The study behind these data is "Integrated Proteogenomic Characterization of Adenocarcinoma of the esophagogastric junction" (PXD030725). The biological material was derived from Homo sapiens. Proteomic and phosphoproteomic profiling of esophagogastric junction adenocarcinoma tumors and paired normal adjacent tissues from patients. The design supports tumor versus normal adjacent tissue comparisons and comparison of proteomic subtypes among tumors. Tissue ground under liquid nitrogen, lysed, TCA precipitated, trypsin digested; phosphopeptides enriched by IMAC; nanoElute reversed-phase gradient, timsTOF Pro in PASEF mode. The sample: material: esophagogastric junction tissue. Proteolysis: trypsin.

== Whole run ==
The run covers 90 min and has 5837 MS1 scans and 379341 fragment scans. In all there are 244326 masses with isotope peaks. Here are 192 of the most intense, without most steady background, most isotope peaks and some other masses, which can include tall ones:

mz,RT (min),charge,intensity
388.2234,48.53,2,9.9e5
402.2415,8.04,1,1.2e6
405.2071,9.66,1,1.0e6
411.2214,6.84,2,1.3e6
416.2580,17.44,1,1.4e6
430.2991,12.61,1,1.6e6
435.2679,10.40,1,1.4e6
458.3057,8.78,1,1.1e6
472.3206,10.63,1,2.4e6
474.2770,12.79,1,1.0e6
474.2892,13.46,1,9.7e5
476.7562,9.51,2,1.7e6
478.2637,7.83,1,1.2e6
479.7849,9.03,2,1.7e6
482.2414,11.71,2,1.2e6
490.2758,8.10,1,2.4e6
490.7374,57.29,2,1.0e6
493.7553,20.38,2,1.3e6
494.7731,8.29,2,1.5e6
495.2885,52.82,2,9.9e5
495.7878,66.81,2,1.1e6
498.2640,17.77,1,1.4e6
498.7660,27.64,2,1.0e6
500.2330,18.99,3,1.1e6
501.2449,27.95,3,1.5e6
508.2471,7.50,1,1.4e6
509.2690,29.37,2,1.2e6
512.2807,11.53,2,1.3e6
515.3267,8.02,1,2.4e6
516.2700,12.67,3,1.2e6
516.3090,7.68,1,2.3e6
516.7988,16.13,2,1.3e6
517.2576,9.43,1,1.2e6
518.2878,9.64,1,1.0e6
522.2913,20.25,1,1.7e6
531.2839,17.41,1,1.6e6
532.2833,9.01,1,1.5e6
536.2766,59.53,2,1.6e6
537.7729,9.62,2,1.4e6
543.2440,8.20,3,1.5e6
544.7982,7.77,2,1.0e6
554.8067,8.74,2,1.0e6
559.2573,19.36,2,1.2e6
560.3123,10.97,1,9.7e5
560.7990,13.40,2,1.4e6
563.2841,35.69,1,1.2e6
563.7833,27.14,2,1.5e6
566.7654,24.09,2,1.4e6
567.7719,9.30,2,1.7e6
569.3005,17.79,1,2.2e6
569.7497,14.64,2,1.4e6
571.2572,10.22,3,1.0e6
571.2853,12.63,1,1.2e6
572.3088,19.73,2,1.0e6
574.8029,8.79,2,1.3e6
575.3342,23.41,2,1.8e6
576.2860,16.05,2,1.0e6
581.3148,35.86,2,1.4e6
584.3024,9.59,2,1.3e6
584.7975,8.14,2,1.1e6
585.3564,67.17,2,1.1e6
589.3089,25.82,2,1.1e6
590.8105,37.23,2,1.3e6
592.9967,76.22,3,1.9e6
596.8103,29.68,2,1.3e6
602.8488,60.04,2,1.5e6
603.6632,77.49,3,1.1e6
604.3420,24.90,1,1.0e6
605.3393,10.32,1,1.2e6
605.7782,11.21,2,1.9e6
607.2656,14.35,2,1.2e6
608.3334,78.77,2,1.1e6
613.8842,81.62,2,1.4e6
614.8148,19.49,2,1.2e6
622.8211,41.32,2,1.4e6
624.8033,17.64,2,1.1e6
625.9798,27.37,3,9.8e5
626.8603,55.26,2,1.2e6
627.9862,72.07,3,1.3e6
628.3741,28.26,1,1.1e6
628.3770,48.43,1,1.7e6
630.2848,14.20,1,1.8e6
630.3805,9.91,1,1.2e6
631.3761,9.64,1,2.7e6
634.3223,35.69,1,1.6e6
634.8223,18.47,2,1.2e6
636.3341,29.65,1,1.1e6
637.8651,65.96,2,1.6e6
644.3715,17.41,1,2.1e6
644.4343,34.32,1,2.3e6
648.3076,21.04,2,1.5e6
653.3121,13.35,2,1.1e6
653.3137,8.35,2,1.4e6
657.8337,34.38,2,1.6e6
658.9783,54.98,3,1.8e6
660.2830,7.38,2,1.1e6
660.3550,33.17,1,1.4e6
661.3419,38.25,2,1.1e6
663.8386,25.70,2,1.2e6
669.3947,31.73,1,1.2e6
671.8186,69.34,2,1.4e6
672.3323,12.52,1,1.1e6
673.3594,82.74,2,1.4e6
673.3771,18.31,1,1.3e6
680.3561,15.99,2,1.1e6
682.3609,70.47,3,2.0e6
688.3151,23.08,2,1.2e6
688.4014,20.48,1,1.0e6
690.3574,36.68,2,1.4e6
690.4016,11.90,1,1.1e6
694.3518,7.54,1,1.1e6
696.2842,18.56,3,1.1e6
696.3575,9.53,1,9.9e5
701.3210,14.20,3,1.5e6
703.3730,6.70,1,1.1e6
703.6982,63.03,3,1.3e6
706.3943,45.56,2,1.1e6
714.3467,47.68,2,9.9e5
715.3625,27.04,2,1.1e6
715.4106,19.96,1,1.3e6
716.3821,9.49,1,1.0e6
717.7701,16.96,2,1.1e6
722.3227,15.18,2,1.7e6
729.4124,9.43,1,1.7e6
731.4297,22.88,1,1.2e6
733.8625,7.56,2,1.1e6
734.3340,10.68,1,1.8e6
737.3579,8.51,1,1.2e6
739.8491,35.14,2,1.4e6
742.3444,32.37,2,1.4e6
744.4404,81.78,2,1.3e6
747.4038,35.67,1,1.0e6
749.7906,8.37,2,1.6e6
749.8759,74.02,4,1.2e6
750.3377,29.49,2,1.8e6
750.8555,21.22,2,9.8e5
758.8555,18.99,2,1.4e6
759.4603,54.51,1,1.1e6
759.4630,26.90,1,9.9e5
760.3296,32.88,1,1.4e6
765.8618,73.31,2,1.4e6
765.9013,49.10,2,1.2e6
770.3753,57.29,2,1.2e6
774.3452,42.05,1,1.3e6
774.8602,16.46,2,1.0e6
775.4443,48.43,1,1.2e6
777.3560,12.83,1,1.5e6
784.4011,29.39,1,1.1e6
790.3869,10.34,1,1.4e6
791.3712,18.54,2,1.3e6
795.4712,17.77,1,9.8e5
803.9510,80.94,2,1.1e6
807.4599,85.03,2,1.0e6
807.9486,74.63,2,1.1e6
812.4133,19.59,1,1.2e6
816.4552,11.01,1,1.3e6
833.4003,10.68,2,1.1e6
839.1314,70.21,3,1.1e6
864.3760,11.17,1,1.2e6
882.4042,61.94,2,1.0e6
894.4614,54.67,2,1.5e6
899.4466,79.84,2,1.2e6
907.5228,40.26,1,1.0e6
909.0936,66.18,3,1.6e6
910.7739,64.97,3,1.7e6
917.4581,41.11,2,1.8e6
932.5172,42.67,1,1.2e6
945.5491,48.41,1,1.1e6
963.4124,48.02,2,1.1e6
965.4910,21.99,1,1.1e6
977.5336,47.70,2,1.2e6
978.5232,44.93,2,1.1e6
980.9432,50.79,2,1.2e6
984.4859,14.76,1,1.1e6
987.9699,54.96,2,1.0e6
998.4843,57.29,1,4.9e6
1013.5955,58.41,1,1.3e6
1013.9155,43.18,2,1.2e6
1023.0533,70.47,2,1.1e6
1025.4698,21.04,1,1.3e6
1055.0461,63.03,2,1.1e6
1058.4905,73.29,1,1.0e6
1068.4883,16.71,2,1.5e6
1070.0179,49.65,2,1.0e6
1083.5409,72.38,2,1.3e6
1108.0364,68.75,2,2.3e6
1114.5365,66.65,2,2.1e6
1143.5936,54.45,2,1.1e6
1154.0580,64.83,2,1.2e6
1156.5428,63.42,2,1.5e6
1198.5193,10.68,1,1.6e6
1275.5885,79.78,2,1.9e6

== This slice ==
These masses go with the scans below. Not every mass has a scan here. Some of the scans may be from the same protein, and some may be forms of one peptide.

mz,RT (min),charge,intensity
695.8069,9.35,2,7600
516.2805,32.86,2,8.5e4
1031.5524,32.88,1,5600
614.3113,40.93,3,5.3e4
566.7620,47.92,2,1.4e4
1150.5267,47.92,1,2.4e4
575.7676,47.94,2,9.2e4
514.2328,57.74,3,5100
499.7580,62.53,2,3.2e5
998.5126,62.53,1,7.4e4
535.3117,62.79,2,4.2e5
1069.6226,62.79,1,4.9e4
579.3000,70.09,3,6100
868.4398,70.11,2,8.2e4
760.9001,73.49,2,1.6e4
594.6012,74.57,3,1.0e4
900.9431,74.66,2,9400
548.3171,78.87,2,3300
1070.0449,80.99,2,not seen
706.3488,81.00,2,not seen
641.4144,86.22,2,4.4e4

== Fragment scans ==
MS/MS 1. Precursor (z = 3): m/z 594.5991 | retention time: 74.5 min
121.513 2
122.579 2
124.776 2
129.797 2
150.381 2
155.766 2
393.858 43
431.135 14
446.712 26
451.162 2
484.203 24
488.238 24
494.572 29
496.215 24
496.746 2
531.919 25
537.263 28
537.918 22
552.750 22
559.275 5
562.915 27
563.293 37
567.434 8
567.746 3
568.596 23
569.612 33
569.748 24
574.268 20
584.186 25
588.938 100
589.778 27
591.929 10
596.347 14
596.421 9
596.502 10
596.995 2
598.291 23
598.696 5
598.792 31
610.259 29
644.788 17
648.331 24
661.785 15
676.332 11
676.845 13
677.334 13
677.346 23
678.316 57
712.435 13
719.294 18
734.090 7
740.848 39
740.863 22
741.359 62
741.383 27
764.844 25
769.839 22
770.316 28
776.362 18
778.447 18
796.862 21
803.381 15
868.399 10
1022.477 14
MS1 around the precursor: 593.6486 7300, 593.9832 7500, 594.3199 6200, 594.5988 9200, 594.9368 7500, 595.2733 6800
Top candidate: no peptide assigned

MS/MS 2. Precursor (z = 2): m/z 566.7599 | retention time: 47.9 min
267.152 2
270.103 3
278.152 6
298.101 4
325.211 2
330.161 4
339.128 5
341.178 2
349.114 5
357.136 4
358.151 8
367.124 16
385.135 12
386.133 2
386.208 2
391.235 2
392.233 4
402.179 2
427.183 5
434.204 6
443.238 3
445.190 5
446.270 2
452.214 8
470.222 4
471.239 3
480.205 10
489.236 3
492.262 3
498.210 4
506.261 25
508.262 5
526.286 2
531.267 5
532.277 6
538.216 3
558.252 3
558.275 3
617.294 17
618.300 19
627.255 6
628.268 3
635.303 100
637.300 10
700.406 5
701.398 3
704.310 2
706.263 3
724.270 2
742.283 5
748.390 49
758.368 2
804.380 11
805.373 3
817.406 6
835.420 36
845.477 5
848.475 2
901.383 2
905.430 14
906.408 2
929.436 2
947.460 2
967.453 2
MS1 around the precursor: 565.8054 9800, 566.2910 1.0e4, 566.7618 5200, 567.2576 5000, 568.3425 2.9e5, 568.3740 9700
Top candidate: [Glu->pyro-Glu]-EGESLEDLMK
Match confidence: 0.75
Other candidates: none of these [0.25]
Protein: Plastin-2 (LCP1, P13796), if the peptide is right
Matched peaks: {"a(3)": 270.10, "y(2)": 278.15, "b(3)": 298.10, "internal-ESL": 330.16, "a(4)": 357.14, "b(4)-H2O": 367.12, "b(4)": 385.14, "y(3)": 391.24, "internal-SLED": 445.19, "a(5)": 470.22, "internal-LEDL": 471.24, "b(5)-H2O": 480.21, "y(4)-NH3": 489.24, "b(5)": 498.21, "y(4)": 506.26, "precursor-NH3++": 558.25, "y(5)-H2O": 617.29, "b(6)": 627.26, "y(5)": 635.30, "b(7)-H2O": 724.27, "b(7)": 742.28, "y(6)": 748.39, "y(7)-H2O": 817.41, "y(7)": 835.42}

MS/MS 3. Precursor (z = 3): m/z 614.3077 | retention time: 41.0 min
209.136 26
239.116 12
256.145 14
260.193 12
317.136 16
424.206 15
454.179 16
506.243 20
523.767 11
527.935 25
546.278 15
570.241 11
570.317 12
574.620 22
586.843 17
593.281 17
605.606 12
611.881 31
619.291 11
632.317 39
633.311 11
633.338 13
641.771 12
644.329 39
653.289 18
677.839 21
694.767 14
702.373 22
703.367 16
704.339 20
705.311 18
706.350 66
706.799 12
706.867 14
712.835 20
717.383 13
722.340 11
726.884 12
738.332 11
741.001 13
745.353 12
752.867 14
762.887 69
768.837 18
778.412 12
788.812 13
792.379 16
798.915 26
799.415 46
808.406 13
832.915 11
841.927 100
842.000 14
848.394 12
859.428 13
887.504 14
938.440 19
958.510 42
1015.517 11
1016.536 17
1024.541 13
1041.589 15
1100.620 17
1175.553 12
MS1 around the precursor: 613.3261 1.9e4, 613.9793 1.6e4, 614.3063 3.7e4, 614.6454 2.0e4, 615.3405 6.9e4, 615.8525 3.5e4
Top candidate: SASAIGC[Carbamidomethyl]HVVNIGAEDLK
Match confidence: 0.90
Other candidates: none in contention
Protein: Plastin-2 (LCP1, P13796)
Matched peaks: {"y(2)": 260.19, "b(4)": 317.14, "internal-GC[Carbamidomethyl]HV": 454.18, "y(6)": 632.32, "y(12)++": 677.84, "y(13)++": 706.35, "y(14)++": 762.89, "y(16)-H2O++": 832.92, "y(16)++": 841.93, "y(8)": 859.43, "y(9)": 958.51}

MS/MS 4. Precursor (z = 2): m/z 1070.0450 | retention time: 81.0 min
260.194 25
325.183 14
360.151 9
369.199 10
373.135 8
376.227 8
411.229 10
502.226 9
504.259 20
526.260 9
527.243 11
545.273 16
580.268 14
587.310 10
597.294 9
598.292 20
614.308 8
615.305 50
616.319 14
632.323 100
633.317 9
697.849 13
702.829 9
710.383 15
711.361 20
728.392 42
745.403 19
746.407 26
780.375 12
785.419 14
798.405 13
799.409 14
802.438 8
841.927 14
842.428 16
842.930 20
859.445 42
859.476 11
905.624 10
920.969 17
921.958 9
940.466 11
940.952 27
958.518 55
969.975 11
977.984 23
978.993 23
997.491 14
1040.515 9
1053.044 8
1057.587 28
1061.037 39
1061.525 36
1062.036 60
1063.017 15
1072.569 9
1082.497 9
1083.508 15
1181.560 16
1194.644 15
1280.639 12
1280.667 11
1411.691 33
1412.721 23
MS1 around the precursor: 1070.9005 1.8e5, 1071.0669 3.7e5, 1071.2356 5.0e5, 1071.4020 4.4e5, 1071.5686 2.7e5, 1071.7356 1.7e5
Against scan 3, the neutral mass is about 298.17 Da heavier. The peaks in common include that scan's y(2), y(6), y(8), y(9) and y(16)++. Shifted by that mass: scan 3's b(4) to 615.31 (b(7) here).
Top candidate: ALNSASAIGC[Carbamidomethyl]HVVNIGAEDLK
Match confidence: 0.99
Other candidates: none in contention
Protein: Plastin-2 (LCP1, P13796)
Matched peaks: {"y(2)": 260.19, "internal-NSAS": 360.15, "internal-GAED": 373.14, "y(4)": 504.26, "b(6)-H2O": 526.26, "b(6)-NH3": 527.24, "a(7)": 587.31, "b(7)-H2O": 597.29, "b(7)-NH3": 598.29, "y(6)-H2O": 614.31, "b(7)": 615.31, "y(6)": 632.32, "b(14)++": 697.85, "b(8)-H2O": 710.38, "b(8)-NH3": 711.36, "b(8)": 728.39, "y(7)": 745.40, "b(9)": 785.42, "y(15)++": 798.41, "y(16)++": 841.93, "y(8)-NH3": 842.43, "y(8)": 859.45, "y(18)++": 920.97, "b(19)++": 940.47, "y(9)": 958.52, "y(19)++": 977.98, "y(10)": 1057.59, "precursor-H2O++": 1061.04, "precursor-NH3++": 1061.53, "precursor-NH3++ isotope": 1062.04, "b(11)": 1082.50, "b(12)": 1181.56, "y(11)": 1194.64, "b(13)": 1280.64, "y(13)": 1411.69}

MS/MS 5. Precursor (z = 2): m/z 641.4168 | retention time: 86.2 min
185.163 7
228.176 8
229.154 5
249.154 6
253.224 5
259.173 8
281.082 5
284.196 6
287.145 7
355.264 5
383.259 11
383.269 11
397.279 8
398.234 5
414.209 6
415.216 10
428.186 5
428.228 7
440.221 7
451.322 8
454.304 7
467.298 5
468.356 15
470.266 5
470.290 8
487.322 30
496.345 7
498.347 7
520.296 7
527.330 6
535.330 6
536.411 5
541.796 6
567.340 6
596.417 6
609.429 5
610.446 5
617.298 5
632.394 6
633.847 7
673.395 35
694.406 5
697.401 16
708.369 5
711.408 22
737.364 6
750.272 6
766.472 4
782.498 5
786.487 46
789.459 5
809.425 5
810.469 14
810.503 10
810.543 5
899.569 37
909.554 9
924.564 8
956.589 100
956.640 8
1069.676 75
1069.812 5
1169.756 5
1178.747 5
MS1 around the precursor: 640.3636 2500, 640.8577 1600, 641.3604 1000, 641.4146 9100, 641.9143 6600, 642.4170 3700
Top candidate: LVLGLLWQVIK
Match confidence: 0.99
Other candidates: none in contention
Protein: Plastin-2 (LCP1, P13796)
Matched peaks: {"a(2)": 185.16, "internal-LGL": 284.20, "b(4)": 383.27, "internal-LGLL": 397.28, "internal-WQV": 414.21, "internal-LWQ": 428.23, "a(5)": 468.36, "y(4)-NH3": 470.29, "y(4)": 487.32, "b(5)": 496.35, "b(6)": 609.43, "y(5)": 673.40, "y(6)": 786.49, "y(7)": 899.57, "y(8)": 956.59, "y(9)": 1069.68}

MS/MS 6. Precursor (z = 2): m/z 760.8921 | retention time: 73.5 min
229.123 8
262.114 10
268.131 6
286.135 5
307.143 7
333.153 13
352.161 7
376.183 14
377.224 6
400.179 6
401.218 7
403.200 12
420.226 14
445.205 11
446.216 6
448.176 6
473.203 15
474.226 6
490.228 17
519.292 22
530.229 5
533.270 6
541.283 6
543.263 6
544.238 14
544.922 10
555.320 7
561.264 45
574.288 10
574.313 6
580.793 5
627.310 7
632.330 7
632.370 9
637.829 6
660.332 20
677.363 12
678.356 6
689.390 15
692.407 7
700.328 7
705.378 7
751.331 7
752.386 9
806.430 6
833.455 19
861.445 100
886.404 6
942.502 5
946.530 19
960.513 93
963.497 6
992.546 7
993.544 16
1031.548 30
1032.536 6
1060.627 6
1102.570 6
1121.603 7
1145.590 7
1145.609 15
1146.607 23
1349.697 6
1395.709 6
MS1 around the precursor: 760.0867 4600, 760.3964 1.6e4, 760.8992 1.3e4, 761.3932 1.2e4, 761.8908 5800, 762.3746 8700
Top candidate: DLFNAVGDGIVLC[Carbamidomethyl]K
Match confidence: 0.99
Other candidates: none in contention
Protein: Plastin-2 (LCP1, P13796)
Matched peaks: {"y(2)": 307.14, "internal-FNA": 333.15, "b(3)": 376.18, "y(3)-NH3": 403.20, "y(3)": 420.23, "b(4)-NH3": 473.20, "b(4)": 490.23, "y(4)": 519.29, "a(5)": 533.27, "b(5)-NH3": 544.24, "b(5)": 561.26, "y(5)": 632.37, "y(12)-H2O++": 637.83, "b(6)": 660.33, "y(6)": 689.39, "b(7)-NH3": 700.33, "y(8)": 861.45, "y(9)-H2O": 942.50, "y(9)": 960.51, "y(10)": 1031.55, "y(11)": 1145.59}

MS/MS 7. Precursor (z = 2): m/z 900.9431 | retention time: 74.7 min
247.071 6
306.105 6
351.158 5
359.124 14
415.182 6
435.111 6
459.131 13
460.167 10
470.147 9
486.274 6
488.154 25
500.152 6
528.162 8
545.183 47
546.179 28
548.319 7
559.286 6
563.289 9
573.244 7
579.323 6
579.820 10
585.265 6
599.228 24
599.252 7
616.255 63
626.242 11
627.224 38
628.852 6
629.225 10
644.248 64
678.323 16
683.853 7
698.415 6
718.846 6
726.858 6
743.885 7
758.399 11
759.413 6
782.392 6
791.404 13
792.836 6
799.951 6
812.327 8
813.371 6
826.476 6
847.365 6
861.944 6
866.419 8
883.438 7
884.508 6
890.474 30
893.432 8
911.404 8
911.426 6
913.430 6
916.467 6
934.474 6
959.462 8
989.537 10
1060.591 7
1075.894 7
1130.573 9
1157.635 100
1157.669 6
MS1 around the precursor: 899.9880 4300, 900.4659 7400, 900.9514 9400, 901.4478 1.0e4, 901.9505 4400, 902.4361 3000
Top candidate: [Carbamidomethyl]-GDEEGVPAVVIDMSGLR
Match confidence: 0.70
Other candidates: none of these [0.30]
Protein: Plastin-2 (LCP1, P13796), if the peptide is right
Matched peaks: {"internal-DM": 247.07, "b(3)": 359.12, "internal-EEGV": 415.18, "a(4)": 460.17, "b(4)-H2O": 470.15, "y(9)-H2O++": 486.27, "b(4)": 488.15, "b(5)": 545.18, "y(5)": 563.29, "y(11)++": 579.32, "a(6)": 616.26, "b(6)-H2O": 626.24, "y(12)++": 628.85, "b(6)": 644.25, "y(6)": 678.32, "y(7)": 791.40, "b(8)": 812.33, "y(8)": 890.47, "b(9)": 911.40, "y(9)": 989.54, "y(10)": 1060.59, "y(11)": 1157.64}

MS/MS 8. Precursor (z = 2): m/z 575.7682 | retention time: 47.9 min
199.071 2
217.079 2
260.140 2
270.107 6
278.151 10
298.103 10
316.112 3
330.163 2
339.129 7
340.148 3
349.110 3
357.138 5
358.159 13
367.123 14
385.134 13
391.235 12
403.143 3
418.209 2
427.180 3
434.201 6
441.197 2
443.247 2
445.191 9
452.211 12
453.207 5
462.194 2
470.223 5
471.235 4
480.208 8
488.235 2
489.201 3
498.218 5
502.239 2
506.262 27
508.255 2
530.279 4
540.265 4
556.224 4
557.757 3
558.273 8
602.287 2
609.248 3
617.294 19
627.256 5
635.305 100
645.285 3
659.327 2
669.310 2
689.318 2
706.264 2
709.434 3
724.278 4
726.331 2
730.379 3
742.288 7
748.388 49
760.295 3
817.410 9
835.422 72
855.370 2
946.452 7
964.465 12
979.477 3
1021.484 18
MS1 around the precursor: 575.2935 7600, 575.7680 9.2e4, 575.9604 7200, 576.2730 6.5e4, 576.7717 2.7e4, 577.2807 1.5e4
Top candidate: EGESLEDLMK
Match confidence: 0.99
Other candidates: none in contention
Protein: Plastin-2 (LCP1, P13796)
Matched peaks: {"internal-ES-H2O": 199.07, "internal-ES": 217.08, "y(2)-H2O": 260.14, "y(2)": 278.15, "b(3)-H2O": 298.10, "b(3)": 316.11, "internal-ESL": 330.16, "internal-LED-H2O": 340.15, "internal-LED": 358.16, "b(4)-H2O": 385.13, "y(3)": 391.24, "b(4)": 403.14, "y(7)++": 418.21, "internal-SLED": 445.19, "internal-EDLM": 489.20, "b(5)-H2O": 498.22, "y(9)-H2O++": 502.24, "y(4)": 506.26, "y(5)-H2O": 617.29, "b(6)-H2O": 627.26, "y(5)": 635.31, "y(6)-H2O": 730.38, "b(7)-H2O": 742.29, "y(6)": 748.39, "b(7)": 760.30, "y(7)-H2O": 817.41, "y(7)": 835.42, "b(8)-H2O": 855.37, "y(8)-H2O": 946.45, "y(8)": 964.47, "y(9)": 1021.48}

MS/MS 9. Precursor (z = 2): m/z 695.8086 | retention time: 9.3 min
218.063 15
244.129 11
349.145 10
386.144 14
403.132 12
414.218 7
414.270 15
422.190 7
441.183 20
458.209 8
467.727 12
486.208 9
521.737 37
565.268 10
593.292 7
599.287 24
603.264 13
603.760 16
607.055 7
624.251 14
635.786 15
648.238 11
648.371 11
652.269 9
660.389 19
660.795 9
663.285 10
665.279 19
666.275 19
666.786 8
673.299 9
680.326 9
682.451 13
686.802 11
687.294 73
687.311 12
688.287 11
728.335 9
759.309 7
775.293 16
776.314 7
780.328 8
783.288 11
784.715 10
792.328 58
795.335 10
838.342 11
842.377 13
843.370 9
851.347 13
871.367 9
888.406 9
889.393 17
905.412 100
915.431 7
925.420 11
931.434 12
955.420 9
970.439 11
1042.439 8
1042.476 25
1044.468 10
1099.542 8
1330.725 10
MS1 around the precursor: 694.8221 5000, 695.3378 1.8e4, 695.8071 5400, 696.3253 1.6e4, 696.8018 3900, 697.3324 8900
Top candidate: ANYHLENAGC[Carbamidomethyl]NK
Match confidence: 0.99
Other candidates: none in contention
Protein: Plastin-2 (LCP1, P13796)
Matched peaks: {"y(2)-NH3": 244.13, "b(3)": 349.15, "b(4)": 486.21, "y(9)++": 521.74, "b(5)": 599.29, "y(10)++": 603.26, "y(10)++ isotope": 603.76, "y(6)": 663.29, "precursor-H2O++": 686.80, "precursor-NH3++": 687.29, "b(6)": 728.34, "y(7)-NH3": 775.29, "y(7)": 792.33, "b(7)": 842.38, "y(8)": 905.41, "b(9)": 970.44, "y(9)": 1042.48}

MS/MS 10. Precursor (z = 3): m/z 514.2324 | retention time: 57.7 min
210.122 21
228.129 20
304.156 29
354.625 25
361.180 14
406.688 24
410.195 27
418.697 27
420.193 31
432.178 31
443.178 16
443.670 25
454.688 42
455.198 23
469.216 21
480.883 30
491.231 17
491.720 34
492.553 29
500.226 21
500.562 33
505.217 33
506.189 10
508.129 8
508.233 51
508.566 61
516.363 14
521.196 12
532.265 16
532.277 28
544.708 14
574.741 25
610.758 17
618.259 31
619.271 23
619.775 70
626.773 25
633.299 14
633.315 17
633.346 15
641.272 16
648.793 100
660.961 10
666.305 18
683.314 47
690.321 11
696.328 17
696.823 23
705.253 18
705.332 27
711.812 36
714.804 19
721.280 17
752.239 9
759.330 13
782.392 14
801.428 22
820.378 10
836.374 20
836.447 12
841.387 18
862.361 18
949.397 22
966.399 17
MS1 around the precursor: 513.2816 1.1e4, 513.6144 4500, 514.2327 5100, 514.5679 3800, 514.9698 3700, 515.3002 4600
Top candidate: MINLSVPDTIDER plus a calcium ion in place of two protons (+37.947 Da), site not determined
Match confidence: 0.90
Other candidates: none in contention
Protein: Plastin-2 (LCP1, P13796) (or a close relative)
Matched peaks: {"y(2)": 304.16, "y(8)++": 491.72, "precursor-H2O+++": 508.23, "precursor-NH3+++": 508.57, "y(4)": 532.28, "y(5)": 633.32, "y(11)++": 648.79, "y(12)-H2O++": 696.33, "y(12)-NH3++": 696.82, "y(12)++": 705.33}

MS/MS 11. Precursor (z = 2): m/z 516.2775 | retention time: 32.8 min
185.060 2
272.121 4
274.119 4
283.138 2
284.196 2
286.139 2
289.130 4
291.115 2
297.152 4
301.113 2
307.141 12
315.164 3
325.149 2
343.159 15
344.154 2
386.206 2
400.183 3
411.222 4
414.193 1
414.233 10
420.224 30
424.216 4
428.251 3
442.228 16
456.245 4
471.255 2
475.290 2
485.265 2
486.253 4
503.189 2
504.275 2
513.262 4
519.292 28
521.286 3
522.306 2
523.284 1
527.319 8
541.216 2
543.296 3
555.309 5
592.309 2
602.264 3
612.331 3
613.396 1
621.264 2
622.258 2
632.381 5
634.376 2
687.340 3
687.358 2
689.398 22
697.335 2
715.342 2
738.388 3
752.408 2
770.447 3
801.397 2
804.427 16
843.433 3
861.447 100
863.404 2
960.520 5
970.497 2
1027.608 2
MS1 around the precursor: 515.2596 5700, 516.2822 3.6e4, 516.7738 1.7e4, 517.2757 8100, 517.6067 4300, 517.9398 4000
Against scan 6, the neutral mass is about 489.23 Da lighter. Shared peaks include scan 6's y(2), y(3), y(4), y(5), y(6), y(8) and y(9).
Top candidate: AVGDGIVLC[Carbamidomethyl]K
Match confidence: 0.99
Other candidates: none in contention
Protein: Plastin-2 (LCP1, P13796) (or a close relative)
Matched peaks: {"internal-VGD": 272.12, "internal-LC[Carbamidomethyl]": 274.12, "internal-DGI": 286.14, "y(2)-H2O": 289.13, "y(2)": 307.14, "a(4)": 315.16, "b(4)-H2O": 325.15, "b(4)": 343.16, "b(5)": 400.18, "y(3)": 420.22, "b(6)": 513.26, "y(4)": 519.29, "b(7)": 612.33, "y(5)": 632.38, "y(6)": 689.40, "y(7)": 804.43, "y(8)-H2O": 843.43, "y(8)": 861.45, "y(9)": 960.52}

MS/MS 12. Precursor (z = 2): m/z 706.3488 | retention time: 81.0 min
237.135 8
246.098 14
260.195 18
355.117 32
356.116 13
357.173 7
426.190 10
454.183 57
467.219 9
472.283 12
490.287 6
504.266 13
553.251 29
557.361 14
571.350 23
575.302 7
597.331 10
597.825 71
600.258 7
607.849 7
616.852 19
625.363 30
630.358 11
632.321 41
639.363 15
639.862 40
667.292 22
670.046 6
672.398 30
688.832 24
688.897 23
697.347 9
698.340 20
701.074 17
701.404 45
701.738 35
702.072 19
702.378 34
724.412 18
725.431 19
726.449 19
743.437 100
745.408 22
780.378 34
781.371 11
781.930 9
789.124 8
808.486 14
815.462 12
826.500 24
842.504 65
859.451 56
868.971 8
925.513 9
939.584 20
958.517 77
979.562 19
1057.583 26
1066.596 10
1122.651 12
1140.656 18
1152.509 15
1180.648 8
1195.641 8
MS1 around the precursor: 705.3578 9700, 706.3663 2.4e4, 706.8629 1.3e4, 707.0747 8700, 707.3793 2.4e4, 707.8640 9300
Against scan 3, this peptide measures about 429.22 Da lighter. Recurring here: that scan's y(2), y(6) and y(9).
Top candidate: GC[Carbamidomethyl]HVVNIGAEDLK
Match confidence: 0.99
Other candidates: none in contention
Protein: Plastin-2 (LCP1, P13796)
Matched peaks: {"y(2)": 260.20, "b(3)": 355.12, "a(4)": 426.19, "b(4)": 454.18, "y(4)": 504.27, "b(5)": 553.25, "y(5)": 575.30, "y(11)++": 597.83, "y(6)": 632.32, "b(6)": 667.29, "precursor-H2O++": 697.35, "y(7)": 745.41, "b(7)": 780.38, "y(8)": 859.45, "y(9)": 958.52, "y(10)": 1057.58, "b(11)": 1152.51}

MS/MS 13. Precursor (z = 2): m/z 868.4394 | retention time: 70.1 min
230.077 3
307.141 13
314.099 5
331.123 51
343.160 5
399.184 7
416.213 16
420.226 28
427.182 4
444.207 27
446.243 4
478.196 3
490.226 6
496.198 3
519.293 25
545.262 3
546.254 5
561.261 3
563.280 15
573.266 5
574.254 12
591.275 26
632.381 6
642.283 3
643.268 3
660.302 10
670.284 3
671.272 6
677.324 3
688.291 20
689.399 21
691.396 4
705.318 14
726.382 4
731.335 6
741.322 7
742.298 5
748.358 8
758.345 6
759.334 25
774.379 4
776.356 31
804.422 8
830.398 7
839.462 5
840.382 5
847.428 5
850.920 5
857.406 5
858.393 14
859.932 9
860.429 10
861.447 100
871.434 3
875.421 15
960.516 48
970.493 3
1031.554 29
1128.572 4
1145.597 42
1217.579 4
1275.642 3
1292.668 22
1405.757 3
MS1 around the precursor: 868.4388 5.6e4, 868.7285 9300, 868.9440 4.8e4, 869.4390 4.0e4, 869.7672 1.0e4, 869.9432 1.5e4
Relative to scan 6, the neutral mass is about 215.09 Da heavier. The peaks in common include scan 6's y(3), y(4), y(5), y(6), y(8), y(9), y(10) and y(11). Shifted by that mass: that scan's b(3) to 591.28 (b(5) here), b(4) to 705.32 (b(6) here), b(5) to 776.36 (b(7) here), b(6) to 875.42 (b(8) here).
Top candidate: TNDLFNAVGDGIVLC[Carbamidomethyl]K
Match confidence: 0.99
Other candidates: none in contention
Protein: Plastin-2 (LCP1, P13796)
Matched peaks: {"internal-ND": 230.08, "y(2)": 307.14, "b(3)-NH3": 314.10, "b(3)": 331.12, "internal-NDL": 343.16, "a(4)": 416.21, "y(3)": 420.23, "b(4)-NH3": 427.18, "b(4)": 444.21, "internal-NDLF": 490.23, "y(4)": 519.29, "a(5)": 563.28, "b(5)-H2O": 573.27, "b(5)-NH3": 574.25, "b(5)": 591.28, "y(5)": 632.38, "a(6)": 677.32, "b(6)-NH3": 688.29, "y(6)": 689.40, "b(6)": 705.32, "a(7)": 748.36, "b(7)-H2O": 758.35, "b(7)-NH3": 759.33, "b(7)": 776.36, "y(7)": 804.42, "a(8)": 847.43, "b(8)-H2O": 857.41, "b(8)-NH3": 858.39, "precursor-NH3++": 859.93, "precursor-NH3++ isotope": 860.43, "y(8)": 861.45, "b(8)": 875.42, "y(9)": 960.52, "y(10)": 1031.55, "y(11)-NH3": 1128.57, "y(11)": 1145.60, "b(12)": 1217.58, "y(12)-NH3": 1275.64, "y(12)": 1292.67, "y(13)": 1405.76}

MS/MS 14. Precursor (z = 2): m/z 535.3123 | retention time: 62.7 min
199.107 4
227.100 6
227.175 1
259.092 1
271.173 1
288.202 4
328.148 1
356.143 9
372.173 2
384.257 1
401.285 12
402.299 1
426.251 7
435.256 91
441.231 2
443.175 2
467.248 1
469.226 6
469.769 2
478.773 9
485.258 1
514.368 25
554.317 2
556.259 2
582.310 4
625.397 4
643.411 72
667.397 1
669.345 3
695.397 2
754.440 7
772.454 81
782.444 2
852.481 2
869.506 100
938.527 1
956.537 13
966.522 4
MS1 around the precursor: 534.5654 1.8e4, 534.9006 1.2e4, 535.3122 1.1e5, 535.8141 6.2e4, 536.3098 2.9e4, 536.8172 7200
Top candidate: LSPEELLLR
Match confidence: 0.99
Other candidates: none in contention
Protein: Plastin-2 (LCP1, P13796) (or a close relative)
Matched peaks: {"internal-PE-CO": 199.11, "internal-PE": 227.10, "internal-LL": 227.18, "internal-EE": 259.09, "y(2)-NH3": 271.17, "y(2)": 288.20, "internal-PEE": 356.14, "internal-EEL": 372.17, "y(3)-NH3": 384.26, "y(3)": 401.29, "y(7)-H2O++": 426.25, "y(7)++": 435.26, "internal-SPEE": 443.18, "internal-PEEL": 469.23, "y(8)-H2O++": 469.77, "y(8)++": 478.77, "internal-EELL": 485.26, "y(4)": 514.37, "b(5)": 556.26, "internal-PEELL": 582.31, "y(5)-H2O": 625.40, "y(5)": 643.41, "b(6)": 669.35, "internal-PEELLL": 695.40, "y(6)-H2O": 754.44, "y(6)": 772.45, "y(7)-NH3": 852.48, "y(7)": 869.51, "y(8)-H2O": 938.53, "y(8)": 956.54}

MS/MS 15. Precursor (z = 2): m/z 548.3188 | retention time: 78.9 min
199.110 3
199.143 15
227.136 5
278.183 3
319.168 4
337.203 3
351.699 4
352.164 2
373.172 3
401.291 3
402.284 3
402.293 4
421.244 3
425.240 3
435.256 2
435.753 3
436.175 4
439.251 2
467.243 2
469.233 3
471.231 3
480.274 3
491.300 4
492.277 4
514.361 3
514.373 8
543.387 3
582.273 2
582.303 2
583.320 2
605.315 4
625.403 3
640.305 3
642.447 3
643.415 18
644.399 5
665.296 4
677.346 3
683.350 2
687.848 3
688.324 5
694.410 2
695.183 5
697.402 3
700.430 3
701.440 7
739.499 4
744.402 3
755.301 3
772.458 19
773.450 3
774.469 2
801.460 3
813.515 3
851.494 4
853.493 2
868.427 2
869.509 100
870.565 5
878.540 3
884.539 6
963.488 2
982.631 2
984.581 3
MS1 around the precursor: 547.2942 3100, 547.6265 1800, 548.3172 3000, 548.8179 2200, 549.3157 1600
Compared with scan 14, this peptide measures about 26.01 Da heavier. Recurring here: scan 14's y(3), y(4), y(5), y(6), y(7) and y(7)++. Moved by the same mass: scan 14's b(5) to 582.27.
Top candidate: [Delta:H(2)C(2)]-LSPEELLLR
Match confidence: 0.85
Other candidates: none of these [0.15]
Protein: Plastin-2 (LCP1, P13796) (or a close relative)
Matched peaks: {"a(2)": 199.14, "b(2)": 227.14, "y(3)": 401.29, "y(7)++": 435.26, "internal-PEEL": 469.23, "y(4)": 514.37, "b(5)": 582.27, "y(5)-H2O": 625.40, "y(5)": 643.42, "b(6)-H2O": 677.35, "y(6)": 772.46, "y(7)-H2O": 851.49, "y(7)": 869.51}

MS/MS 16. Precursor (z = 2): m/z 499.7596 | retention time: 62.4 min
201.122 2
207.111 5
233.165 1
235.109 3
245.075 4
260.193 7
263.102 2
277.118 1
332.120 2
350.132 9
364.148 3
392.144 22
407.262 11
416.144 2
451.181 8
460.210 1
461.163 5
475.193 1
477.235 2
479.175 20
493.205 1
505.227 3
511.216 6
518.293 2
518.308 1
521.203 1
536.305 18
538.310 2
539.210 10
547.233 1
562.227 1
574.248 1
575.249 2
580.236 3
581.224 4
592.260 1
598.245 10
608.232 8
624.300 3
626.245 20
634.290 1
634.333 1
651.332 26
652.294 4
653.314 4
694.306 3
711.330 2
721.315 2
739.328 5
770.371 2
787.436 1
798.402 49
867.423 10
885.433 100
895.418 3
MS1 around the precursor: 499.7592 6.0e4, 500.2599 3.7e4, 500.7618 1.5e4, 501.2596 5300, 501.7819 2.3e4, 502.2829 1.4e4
Top candidate: ISFDEFIK
Match confidence: 0.99
Other candidates: none in contention
Protein: Plastin-2 (LCP1, P13796)
Matched peaks: {"b(2)": 201.12, "internal-SF-CO": 207.11, "internal-SF": 235.11, "internal-DE": 245.08, "y(2)": 260.19, "internal-FD": 263.10, "internal-EF": 277.12, "internal-SFD": 350.13, "internal-FDE": 392.14, "y(3)": 407.26, "internal-SFDE": 479.18, "internal-DEFI": 505.23, "y(4)-H2O": 518.29, "y(4)": 536.31, "internal-FDEF": 539.21, "b(5)-H2O": 574.25, "b(5)": 592.26, "y(5)": 651.33, "a(6)": 711.33, "b(6)-H2O": 721.32, "b(6)": 739.33, "y(6)": 798.40, "y(7)-H2O": 867.42, "y(7)": 885.43}

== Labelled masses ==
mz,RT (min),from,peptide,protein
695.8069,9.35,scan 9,ANYHLENAGC[Carbamidomethyl]NK,LCP1
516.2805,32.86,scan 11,AVGDGIVLC[Carbamidomethyl]K,LCP1 (or a close relative)
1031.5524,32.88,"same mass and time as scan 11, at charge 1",AVGDGIVLC[Carbamidomethyl]K,LCP1 (or a close relative)
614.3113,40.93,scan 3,SASAIGC[Carbamidomethyl]HVVNIGAEDLK,LCP1
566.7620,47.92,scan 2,[Glu->pyro-Glu]-EGESLEDLMK (uncertain),"LCP1, if the peptide is right"
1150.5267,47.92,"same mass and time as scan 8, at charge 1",EGESLEDLMK,LCP1
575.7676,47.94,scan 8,EGESLEDLMK,LCP1
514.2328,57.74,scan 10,MINLSVPDTIDER with a calcium ion in place of two protons (+37.947 Da); the site is not settled,LCP1 (or a close relative)
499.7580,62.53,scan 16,ISFDEFIK,LCP1
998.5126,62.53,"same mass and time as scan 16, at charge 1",ISFDEFIK,LCP1
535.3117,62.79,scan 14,LSPEELLLR,LCP1 (or a close relative)
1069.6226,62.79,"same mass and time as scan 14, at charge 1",LSPEELLLR,LCP1 (or a close relative)
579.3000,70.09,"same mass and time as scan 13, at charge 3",TNDLFNAVGDGIVLC[Carbamidomethyl]K,LCP1
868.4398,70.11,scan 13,TNDLFNAVGDGIVLC[Carbamidomethyl]K,LCP1
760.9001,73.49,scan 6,DLFNAVGDGIVLC[Carbamidomethyl]K,LCP1
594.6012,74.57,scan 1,unknown,-
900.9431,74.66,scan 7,[Carbamidomethyl]-GDEEGVPAVVIDMSGLR (uncertain),"LCP1, if the peptide is right"
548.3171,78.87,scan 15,[Delta:H(2)C(2)]-LSPEELLLR,LCP1 (or a close relative)
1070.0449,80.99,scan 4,ALNSASAIGC[Carbamidomethyl]HVVNIGAEDLK,LCP1
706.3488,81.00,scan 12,GC[Carbamidomethyl]HVVNIGAEDLK,LCP1
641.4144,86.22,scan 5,LVLGLLWQVIK,LCP1

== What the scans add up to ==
- Scans 3, 4, 5, 6, 8, 9, 10, 11, 12, 13, 14, 15 and 16: 12 peptides of Plastin-2 (LCP1, P13796). These scans cover residues 69-76, 150-178, 197-217, 223-233, 254-272 and 274-285 of its 627 residues. 3 of the peptides could also come from a close relative. Scans 2 and 7 may belong here too.